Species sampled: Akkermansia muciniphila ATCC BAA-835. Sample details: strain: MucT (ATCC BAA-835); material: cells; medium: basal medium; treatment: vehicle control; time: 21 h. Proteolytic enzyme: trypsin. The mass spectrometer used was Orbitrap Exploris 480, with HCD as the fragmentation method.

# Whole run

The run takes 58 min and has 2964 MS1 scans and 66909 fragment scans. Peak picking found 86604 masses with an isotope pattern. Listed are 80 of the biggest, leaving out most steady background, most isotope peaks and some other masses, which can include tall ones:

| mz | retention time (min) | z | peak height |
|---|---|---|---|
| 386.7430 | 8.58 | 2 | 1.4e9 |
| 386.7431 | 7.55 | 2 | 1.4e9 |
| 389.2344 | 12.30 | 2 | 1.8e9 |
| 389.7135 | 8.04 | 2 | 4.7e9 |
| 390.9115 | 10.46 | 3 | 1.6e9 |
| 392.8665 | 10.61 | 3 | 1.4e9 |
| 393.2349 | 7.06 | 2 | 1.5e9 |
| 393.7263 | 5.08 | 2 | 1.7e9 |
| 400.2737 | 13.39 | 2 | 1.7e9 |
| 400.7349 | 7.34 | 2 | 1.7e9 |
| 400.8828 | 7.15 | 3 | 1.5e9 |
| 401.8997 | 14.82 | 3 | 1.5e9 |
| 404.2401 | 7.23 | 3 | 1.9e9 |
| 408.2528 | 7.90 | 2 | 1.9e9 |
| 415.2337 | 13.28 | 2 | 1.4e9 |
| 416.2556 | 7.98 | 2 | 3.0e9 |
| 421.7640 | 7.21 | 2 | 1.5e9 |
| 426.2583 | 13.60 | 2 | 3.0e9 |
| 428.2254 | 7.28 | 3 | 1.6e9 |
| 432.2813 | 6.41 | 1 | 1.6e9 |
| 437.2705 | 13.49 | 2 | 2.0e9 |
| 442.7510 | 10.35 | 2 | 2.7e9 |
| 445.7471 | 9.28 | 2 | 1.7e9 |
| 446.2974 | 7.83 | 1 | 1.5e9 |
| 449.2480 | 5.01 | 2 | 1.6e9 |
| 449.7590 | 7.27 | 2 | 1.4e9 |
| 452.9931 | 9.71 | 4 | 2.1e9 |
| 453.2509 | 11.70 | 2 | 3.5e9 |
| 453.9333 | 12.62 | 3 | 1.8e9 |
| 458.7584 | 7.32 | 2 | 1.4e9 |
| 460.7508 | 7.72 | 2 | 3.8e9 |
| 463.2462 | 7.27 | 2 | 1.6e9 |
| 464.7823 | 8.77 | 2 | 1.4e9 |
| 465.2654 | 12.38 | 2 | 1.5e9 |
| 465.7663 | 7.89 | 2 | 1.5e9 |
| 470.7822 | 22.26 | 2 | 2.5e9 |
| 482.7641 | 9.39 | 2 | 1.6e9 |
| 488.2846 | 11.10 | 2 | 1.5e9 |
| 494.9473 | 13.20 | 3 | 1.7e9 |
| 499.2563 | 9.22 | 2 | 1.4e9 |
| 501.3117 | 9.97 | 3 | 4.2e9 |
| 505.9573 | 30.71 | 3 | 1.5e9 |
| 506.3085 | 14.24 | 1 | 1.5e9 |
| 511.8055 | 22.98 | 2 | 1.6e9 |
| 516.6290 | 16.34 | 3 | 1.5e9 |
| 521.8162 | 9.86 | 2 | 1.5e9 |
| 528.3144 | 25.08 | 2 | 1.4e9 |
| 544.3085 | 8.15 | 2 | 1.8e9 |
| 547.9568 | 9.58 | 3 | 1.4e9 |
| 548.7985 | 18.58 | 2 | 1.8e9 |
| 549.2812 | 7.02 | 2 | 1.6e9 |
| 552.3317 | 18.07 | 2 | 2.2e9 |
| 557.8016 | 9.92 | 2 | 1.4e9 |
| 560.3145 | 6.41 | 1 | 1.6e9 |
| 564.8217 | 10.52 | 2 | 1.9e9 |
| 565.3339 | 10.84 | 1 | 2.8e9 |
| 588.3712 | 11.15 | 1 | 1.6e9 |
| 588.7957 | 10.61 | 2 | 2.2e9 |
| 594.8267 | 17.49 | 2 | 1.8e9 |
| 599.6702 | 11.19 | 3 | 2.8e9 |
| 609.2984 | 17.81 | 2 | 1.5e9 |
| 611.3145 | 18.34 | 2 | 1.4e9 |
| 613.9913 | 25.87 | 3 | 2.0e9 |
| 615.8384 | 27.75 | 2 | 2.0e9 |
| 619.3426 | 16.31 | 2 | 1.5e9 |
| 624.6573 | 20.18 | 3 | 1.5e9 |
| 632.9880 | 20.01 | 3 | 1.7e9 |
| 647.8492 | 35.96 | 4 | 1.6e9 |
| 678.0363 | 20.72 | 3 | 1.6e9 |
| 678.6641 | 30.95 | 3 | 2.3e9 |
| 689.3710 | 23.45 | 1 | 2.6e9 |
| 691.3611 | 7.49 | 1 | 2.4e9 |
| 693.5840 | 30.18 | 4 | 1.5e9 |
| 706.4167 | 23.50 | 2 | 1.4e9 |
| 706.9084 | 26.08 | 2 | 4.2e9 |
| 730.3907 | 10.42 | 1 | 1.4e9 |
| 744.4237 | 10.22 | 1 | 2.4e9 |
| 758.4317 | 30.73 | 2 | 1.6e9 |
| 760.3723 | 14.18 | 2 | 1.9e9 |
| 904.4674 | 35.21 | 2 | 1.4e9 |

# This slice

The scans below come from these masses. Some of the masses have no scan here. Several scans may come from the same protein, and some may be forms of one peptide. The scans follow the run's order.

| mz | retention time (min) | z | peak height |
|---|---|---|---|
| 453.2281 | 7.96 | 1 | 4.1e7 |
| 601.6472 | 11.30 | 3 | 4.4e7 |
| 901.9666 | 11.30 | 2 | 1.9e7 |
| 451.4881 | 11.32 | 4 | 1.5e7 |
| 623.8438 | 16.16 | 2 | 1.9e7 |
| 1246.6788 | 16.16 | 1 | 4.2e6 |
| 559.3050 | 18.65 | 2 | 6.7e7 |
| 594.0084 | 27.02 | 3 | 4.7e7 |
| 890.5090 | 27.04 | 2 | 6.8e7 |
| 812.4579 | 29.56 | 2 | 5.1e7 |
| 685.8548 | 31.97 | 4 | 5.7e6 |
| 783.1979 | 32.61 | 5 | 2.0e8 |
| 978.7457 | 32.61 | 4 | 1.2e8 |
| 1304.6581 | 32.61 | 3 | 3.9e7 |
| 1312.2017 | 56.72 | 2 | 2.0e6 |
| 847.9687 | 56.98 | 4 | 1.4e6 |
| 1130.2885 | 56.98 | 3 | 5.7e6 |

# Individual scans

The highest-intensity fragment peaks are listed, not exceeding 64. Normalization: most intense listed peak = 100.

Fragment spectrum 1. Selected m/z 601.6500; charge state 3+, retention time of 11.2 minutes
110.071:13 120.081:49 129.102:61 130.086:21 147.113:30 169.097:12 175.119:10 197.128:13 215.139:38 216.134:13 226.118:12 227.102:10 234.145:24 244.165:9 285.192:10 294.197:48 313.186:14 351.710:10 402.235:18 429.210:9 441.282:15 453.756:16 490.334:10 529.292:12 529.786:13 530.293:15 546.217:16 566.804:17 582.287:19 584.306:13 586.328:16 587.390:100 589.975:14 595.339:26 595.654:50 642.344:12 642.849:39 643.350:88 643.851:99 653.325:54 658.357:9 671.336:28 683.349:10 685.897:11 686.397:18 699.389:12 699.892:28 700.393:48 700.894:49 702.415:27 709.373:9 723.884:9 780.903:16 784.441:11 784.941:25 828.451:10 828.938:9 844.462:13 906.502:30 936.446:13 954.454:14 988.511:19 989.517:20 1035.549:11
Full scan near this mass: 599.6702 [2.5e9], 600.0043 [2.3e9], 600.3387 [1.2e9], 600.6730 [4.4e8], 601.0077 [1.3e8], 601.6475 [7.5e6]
What it could be:
  ELNKDAPEGFDPSKKK | very strong, 99%
Annotated peaks:
y5+ 587.390
y1-H2O+ 129.102
b6-H2O+ 653.325
immonium F 120.081
y5++ 294.197
a2+ 215.139
y1+ 147.113
y8+ 906.502
b6+ 671.336
y6+ 702.415
y1-NH3+ 130.086
b5-H2O+ 582.287
y10++ 566.804
y14++ 780.903
int PEGFD 546.217
y8++ 453.756
int PSKK 441.282
b9+ 954.454
int PSK 313.186
int SK 216.134
b9-H2O+ 936.446
int AP 169.097
y9+ 1035.549
int PE 227.102
y5-H2O++ 285.192
y6++ 351.710
y4+ 490.334
y13++ 723.884
int NKDA 429.210
y15-NH3++ 828.938

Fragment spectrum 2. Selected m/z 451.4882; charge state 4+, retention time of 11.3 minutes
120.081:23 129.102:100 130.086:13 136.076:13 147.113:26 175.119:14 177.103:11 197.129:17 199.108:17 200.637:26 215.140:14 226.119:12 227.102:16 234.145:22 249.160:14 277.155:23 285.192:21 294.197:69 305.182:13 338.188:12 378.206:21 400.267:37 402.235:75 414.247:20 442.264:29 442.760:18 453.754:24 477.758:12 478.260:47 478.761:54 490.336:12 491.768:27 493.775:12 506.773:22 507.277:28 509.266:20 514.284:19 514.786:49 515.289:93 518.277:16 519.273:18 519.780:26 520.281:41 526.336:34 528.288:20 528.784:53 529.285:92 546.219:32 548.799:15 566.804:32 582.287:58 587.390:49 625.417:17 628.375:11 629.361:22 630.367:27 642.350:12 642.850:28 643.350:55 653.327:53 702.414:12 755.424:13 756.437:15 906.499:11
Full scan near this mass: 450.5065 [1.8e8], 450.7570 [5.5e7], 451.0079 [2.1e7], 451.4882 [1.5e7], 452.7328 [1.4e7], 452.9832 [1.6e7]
Same neutral mass as scan 1, at another charge and at about the same time. The peaks in common include that scan's y1+, y4+, y5+, y5++, y6+, y8+, y8++ and y10++.
What it could be:
  ELNKDAPEGFDPSKKK | strong, 90%
Annotated peaks:
y1-H2O+ 129.102
y5++ 294.197
b5-H2O+ 582.287
b6-H2O+ 653.327
y5+ 587.390
y10++ 566.804
int PEGFD 546.219
y1+ 147.113
y8++ 453.754
immonium F 120.081
y5-H2O++ 285.192
y10+++ 378.206
y9-H2O++ 509.266
y9++ 518.277
a2+ 215.140
y1-NH3+ 130.086
y4+ 490.336
y6+ 702.414
y8+ 906.499

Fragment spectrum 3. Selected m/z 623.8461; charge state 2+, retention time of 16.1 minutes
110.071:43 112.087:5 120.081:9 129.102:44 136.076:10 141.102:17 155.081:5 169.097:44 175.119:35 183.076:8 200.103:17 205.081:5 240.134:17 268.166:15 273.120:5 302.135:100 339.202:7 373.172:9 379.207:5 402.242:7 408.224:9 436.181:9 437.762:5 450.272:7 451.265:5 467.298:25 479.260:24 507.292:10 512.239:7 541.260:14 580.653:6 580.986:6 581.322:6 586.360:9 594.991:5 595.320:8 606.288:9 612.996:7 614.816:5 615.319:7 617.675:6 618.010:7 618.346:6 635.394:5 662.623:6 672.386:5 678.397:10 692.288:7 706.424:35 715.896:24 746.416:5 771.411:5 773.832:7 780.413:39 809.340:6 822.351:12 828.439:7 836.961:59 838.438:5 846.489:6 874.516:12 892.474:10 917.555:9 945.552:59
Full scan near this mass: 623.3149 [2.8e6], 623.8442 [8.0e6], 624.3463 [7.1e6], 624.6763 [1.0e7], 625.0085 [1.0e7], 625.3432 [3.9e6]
What it could be:
  KAPAVPAAPAAPAN[Deamidated] | very strong, 98%
Annotated peaks:
y3+ 302.135
b11+ 945.552
b8+ 706.424
b5+ 467.298
int PAAPAA 479.260
int APA 240.134
int PAV 268.166
y6+ 541.260
b10+ 874.516
int PAVPAA 507.292
y4+ 373.172
int PAAPA 408.224
a11+ 917.555
b9++ 402.242
int APAV 339.202
b5-NH3+ 450.272
y2+ 205.081
b7+ 635.394
b10++ 437.762

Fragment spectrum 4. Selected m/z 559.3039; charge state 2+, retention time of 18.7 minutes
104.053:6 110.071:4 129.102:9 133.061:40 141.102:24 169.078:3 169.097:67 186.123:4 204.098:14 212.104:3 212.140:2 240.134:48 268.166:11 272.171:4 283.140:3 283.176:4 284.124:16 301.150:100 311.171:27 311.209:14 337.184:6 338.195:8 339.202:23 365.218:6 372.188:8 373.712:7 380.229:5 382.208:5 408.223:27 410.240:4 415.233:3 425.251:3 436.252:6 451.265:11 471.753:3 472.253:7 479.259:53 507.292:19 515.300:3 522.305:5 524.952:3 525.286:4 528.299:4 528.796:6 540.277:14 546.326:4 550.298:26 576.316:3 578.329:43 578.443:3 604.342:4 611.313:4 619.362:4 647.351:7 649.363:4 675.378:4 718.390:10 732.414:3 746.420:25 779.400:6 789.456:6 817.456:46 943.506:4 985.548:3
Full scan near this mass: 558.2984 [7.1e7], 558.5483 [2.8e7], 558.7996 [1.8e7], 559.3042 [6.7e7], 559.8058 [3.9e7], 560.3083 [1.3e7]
What it could be:
  APAVPAAPAAPAN | very strong, 99%
Annotated peaks:
y3+ 301.150
b2+ 169.097
int PAAPAA 479.259
b3+ 240.134
b10+ 817.456
b7+ 578.329
y1+ 133.061
int AAPA 311.171
int PAAPA 408.223
precursor-H2O++ 550.298
b9+ 746.420
a2+ 141.102
b4+ 339.202
b6+ 507.292
y3-NH3+ 284.124
y6+ 540.277
y2+ 204.098
a4+ 311.209
int PAV 268.166
y4+ 372.188
a10+ 789.456
y9+ 779.400
b5+ 436.252
int PAVP 365.218
b8+ 675.378
y7+ 611.313
b12+ 985.548
y3-H2O+ 283.140
a3+ 212.140

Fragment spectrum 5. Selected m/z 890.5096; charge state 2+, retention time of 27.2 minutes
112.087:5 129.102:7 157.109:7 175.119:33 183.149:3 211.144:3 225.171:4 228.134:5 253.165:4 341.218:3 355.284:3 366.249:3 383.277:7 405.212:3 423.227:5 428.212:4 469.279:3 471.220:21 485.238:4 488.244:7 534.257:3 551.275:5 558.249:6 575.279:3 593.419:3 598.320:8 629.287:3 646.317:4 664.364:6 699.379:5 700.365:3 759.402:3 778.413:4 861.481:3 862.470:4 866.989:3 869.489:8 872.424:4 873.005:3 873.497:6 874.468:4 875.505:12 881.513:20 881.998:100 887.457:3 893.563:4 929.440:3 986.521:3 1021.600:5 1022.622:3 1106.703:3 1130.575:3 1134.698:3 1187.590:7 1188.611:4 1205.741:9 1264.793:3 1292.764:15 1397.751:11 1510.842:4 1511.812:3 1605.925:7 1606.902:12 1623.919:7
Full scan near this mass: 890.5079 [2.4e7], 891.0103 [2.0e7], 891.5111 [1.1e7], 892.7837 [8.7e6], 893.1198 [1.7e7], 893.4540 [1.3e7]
What it could be:
  RLLPIGGSVQIASPSER | very strong, 99%
Annotated peaks:
precursor-NH3++ 881.998
y1+ 175.119
y4-NH3+ 471.220
precursor-H2O++ 881.513
b13+ 1292.764
y16-NH3+ 1606.902
y14+ 1397.751
b12+ 1205.741
b3+ 383.277
b16+ 1605.925
y4+ 488.244
y1-H2O+ 157.109
y16+ 1623.919
y12+ 1187.590
y5-NH3+ 558.249
b10+ 1021.600
immonium R-NH3 112.087
int VQ 228.134
y14++ 699.379
b2-NH3+ 253.165
y6+ 646.317
b9+ 893.563
y15+ 1510.842
y8+ 887.457
int VQI 341.218
b11+ 1134.698
y5+ 575.279
b5+ 593.419
y7+ 759.402
int LP 211.144
a3+ 355.284
b3-NH3+ 366.249
y11+ 1130.575
a11+ 1106.703
int LP-CO 183.149
y6-NH3+ 629.287
y9+ 986.521

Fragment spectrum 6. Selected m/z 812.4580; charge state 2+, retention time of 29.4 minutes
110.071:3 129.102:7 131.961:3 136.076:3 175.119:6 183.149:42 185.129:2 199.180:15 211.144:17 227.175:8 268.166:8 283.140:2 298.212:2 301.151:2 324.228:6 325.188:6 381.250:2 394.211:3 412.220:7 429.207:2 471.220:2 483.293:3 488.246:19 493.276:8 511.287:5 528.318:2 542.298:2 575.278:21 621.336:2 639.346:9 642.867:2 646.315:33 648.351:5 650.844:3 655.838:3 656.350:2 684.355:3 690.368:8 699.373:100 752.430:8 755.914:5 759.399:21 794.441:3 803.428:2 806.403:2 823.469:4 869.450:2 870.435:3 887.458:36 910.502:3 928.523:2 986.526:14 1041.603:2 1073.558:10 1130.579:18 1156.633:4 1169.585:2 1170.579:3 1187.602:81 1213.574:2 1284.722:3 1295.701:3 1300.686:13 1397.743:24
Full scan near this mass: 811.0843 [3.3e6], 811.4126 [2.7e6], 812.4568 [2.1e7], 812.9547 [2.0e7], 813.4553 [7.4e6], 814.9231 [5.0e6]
Relative to scan 5, this peptide measures about 156.10 Da lighter. Recurring here: that scan's y6+, y7+, y8+, y9+, y11+, y12+, y14+ and y14++. Moved by the same mass: that scan's b3+ to 227.175 (b2+ here).
What it could be:
  LLPIGGSVQIASPSER | very strong, 99%
Annotated peaks:
y14++ 699.373
y12+ 1187.602
int LP-CO 183.149
y8+ 887.458
y6+ 646.315
y14+ 1397.743
y7+ 759.399
y5+ 575.278
y4+ 488.246
y11+ 1130.579
int LP 211.144
a2+ 199.180
y9+ 986.526
y13+ 1300.686
y10+ 1073.558
b2+ 227.175
y14-H2O++ 690.368
int PIG 268.166
int PIGGS 412.220
b3+ 324.228
int PIGG 325.188
y1+ 175.119
y15++ 755.914
int PIGGSV 511.287
y13++ 650.844
y8-NH3+ 870.435
y12-NH3+ 1170.579
int LPIG 381.250
int IA 185.129
y12-H2O+ 1169.585
int GGSV 301.151
y4-NH3+ 471.220
y8-H2O+ 869.450
Looks chimeric with: KVIKDLDNLLALNR (2+, m/z 812.99): y8+ 928.523, y9+ 1041.603, y10+ 1156.633, y11+ 1284.722

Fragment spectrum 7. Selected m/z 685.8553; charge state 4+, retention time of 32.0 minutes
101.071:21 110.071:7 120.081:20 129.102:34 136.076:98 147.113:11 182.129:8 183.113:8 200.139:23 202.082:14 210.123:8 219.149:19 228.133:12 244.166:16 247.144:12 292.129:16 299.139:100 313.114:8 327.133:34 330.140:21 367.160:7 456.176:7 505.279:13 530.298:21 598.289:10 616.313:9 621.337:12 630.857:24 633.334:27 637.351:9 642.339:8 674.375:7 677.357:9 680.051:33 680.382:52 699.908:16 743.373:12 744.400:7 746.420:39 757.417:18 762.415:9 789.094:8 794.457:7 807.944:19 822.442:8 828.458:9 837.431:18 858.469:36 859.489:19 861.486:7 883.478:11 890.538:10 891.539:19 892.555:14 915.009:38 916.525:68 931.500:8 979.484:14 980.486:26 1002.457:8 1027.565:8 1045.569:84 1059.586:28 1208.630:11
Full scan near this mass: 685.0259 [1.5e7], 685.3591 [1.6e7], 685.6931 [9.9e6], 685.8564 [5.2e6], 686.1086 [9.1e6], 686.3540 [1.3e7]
What it could be:
  SNQVFVYTKPGMDITPTVMKELNK | strong, 90%
Annotated peaks:
immonium Y 136.076
y1-H2O+ 129.102
y9+ 1059.586
immonium Q 101.071
y9++ 530.298
b3+ 330.140
immonium F 120.081
y15++ 837.431
b2+ 202.082
y1+ 147.113
y6+ 762.415
b3-NH3+ 313.114
y7+ 861.486
y6-H2O+ 744.400
Looks chimeric with: YYEGLIQNFPK (2+, m/z 686.35): y2+ 244.166, b2+ 327.133, b3+ 456.176, y4+ 505.279, y5+ 633.334, y6+ 746.420, y8+ 916.525, y9+ 1045.569, y10+ 1208.630

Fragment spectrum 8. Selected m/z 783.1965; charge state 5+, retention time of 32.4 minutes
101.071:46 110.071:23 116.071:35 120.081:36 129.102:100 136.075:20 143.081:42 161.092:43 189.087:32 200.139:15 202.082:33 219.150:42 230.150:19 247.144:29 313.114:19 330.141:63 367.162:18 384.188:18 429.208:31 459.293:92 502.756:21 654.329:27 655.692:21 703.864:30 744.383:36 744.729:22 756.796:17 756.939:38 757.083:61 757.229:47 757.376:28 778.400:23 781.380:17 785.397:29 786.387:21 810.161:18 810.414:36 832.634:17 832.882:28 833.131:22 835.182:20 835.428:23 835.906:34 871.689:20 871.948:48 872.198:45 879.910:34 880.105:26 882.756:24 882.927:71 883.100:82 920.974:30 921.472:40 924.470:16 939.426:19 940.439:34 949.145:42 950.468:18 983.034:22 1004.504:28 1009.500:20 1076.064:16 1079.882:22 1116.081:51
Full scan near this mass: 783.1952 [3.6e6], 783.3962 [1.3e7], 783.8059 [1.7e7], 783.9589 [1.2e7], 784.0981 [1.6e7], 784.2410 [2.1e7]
Relative to scan 7, the neutral mass is about 1171.55 Da heavier. Recurring here: that scan's b2+ and b3+. Moved by the same mass, divided by the ion's charge: that scan's y9++ to 1116.081 (y20++ here).
What it could be:
  SNQVFVYTKPGMDITPTVMKELNKDAPEGFDPSKK | strong, 90%
Annotated peaks:
y1-H2O+ 129.102
y4+ 459.293
b3+ 330.141
y20++ 1116.081
immonium Q 101.071
y26+++ 949.145
y20+++ 744.383
immonium F 120.081
b2+ 202.082
b4+ 429.208
y9+ 1004.504
y29+++ 1079.882
y9++ 502.756
immonium Y 136.075
y4++ 230.150
b3-NH3+ 313.114

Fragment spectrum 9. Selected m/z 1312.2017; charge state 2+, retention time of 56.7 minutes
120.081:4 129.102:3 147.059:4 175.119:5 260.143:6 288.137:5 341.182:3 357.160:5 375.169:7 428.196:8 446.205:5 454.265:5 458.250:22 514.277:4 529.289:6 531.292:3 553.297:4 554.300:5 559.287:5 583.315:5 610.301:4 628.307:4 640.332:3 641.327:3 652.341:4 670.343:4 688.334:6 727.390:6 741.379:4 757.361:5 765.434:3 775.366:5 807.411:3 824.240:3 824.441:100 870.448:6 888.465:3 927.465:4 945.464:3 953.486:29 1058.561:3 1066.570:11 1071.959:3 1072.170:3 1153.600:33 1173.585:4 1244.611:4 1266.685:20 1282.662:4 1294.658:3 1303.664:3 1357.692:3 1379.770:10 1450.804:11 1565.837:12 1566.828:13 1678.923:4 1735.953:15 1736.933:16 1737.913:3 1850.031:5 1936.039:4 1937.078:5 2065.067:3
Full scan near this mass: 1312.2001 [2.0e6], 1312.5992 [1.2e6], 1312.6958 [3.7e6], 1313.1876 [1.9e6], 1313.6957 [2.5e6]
What it could be:
  C[Propionamide]LSALESLGLDALLSIEPPTAPWR | moderate, 75%
  none of these | very weak, 25%
Annotated peaks:
y7+ 824.441
y10+ 1153.600
y8+ 953.486
y3+ 458.250
y11+ 1266.685
y16+ 1735.953
y14+ iso1 1566.828
y14+ 1565.837
y13+ 1450.804
y9+ 1066.570
y12+ 1379.770
b4-H2O+ 428.196
b3+ 375.169
b6+ 688.334
b8-H2O+ 870.448
y4+ 529.289
y6+ 727.390
a2+ 260.143
b4+ 446.205
b2+ 288.137
b5+ 559.287
b7-H2O+ 757.361
b7+ 775.366
y1+ 175.119
b3-H2O+ 357.160
b12+ 1244.611
y15+ 1678.923
b9-H2O+ 927.465
b11+ 1173.585
y18+ 1936.039
a1+ 147.059
a5+ 531.292
precursor-NH3++ 1303.664
b13+ 1357.692
b9+ 945.464
y7-NH3+ 807.411
b10+ 1058.561
y19+ 2065.067

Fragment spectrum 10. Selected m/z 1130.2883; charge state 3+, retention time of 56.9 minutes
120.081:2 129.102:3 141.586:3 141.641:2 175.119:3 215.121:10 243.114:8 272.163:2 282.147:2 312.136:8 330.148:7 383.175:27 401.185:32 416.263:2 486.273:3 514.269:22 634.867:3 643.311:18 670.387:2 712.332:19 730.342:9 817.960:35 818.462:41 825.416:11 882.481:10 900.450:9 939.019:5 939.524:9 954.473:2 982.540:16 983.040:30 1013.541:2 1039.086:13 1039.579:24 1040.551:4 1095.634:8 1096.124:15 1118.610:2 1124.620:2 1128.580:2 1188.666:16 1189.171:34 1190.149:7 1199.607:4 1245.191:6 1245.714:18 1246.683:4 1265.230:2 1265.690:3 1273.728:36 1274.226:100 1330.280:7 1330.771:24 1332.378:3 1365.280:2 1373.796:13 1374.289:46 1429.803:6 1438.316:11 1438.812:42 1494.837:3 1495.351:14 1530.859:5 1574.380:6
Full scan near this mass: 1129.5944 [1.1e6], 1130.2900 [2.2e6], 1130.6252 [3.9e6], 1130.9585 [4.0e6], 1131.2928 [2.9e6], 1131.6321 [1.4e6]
What it could be:
  [Delta:H(2)C(2)]-CLSALESLGLDALLSIEPPTAPWRGKVEQIR | strong, 90%
Annotated peaks:
y23++ iso1 1274.226
y14++ iso1 818.462
y23++ 1273.728
y14++ 817.960
y21++ iso1 1189.171
b4+ 401.185
y17++ iso1 983.040
b4-H2O+ 383.175
y18++ iso1 1039.579
b5+ 514.269
b7-H2O+ 712.332
b6+ 643.311
y21++ 1188.666
y17++ 982.540
y18++ 1039.086
y26++ 1438.316
b8-H2O+ 825.416
a2+ 215.121
y15++ 882.481
b9+ 900.450
b7+ 730.342
y16++ iso1 939.524
b2+ 243.114
b3-H2O+ 312.136
y19++ 1095.634
b3+ 330.148
y26-NH3++ 1429.803
y22++ 1245.191
y16++ 939.019
b12+ 1199.607
y10++ 634.867
y1+ 175.119
a5+ 486.273
y27++ 1494.837
y3+ 416.263
b10+ 1013.541
y11++ 670.387
precursor-NH3+++ 1124.620
b11+ 1128.580
int LSA 272.163

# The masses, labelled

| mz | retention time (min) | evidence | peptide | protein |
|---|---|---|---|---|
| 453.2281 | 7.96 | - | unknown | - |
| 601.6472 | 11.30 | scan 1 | ELNKDAPEGFDPSKKK | Outer membrane chaperone Skp (OmpH) (B2UND1) |
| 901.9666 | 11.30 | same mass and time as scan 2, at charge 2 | ELNKDAPEGFDPSKKK | Outer membrane chaperone Skp (OmpH) (B2UND1) |
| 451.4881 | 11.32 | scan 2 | ELNKDAPEGFDPSKKK | Outer membrane chaperone Skp (OmpH) (B2UND1) |
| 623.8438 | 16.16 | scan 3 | KAPAVPAAPAAPAN[Deamidated] | Outer membrane chaperone Skp (OmpH) (B2UND1) |
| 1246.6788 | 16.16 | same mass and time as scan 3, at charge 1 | KAPAVPAAPAAPAN[Deamidated] | Outer membrane chaperone Skp (OmpH) (B2UND1) |
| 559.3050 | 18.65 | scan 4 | APAVPAAPAAPAN | Outer membrane chaperone Skp (OmpH) (B2UND1) |
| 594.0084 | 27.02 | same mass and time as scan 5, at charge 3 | RLLPIGGSVQIASPSER | Sulfate transporter/antisigma-factor antagonist STAS (B2UR63) |
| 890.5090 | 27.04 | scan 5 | RLLPIGGSVQIASPSER | Sulfate transporter/antisigma-factor antagonist STAS (B2UR63) |
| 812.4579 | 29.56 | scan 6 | LLPIGGSVQIASPSER | Sulfate transporter/antisigma-factor antagonist STAS (B2UR63) |
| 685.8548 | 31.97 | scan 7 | SNQVFVYTKPGMDITPTVMKELNK | Outer membrane chaperone Skp (OmpH) (B2UND1) |
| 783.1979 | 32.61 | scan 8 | SNQVFVYTKPGMDITPTVMKELNKDAPEGFDPSKK | Outer membrane chaperone Skp (OmpH) (B2UND1) |
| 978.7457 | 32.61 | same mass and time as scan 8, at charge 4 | SNQVFVYTKPGMDITPTVMKELNKDAPEGFDPSKK | Outer membrane chaperone Skp (OmpH) (B2UND1) |
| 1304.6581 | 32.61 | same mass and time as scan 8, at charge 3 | SNQVFVYTKPGMDITPTVMKELNKDAPEGFDPSKK | Outer membrane chaperone Skp (OmpH) (B2UND1) |
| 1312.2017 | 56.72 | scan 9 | C[Propionamide]LSALESLGLDALLSIEPPTAPWR (uncertain) | Sulfate transporter/antisigma-factor antagonist STAS (B2UR63), if the peptide is right |
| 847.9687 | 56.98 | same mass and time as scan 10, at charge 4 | [Delta:H(2)C(2)]-CLSALESLGLDALLSIEPPTAPWRGKVEQIR | Sulfate transporter/antisigma-factor antagonist STAS (B2UR63) |
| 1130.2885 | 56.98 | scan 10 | [Delta:H(2)C(2)]-CLSALESLGLDALLSIEPPTAPWRGKVEQIR | Sulfate transporter/antisigma-factor antagonist STAS (B2UR63) |

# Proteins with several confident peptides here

- Scans 1, 2, 3, 4, 7 and 8: 5 peptides of Outer membrane chaperone Skp (OmpH) (Amuc_0405, B2UND1). These scans cover residues 163-211 of its 211 residues.
- Scans 5, 6 and 10: 3 peptides of Sulfate transporter/antisigma-factor antagonist STAS (Amuc_1122, B2UR63). These scans cover residues 71-118 of its 175 residues. Scan 9 may belong here too.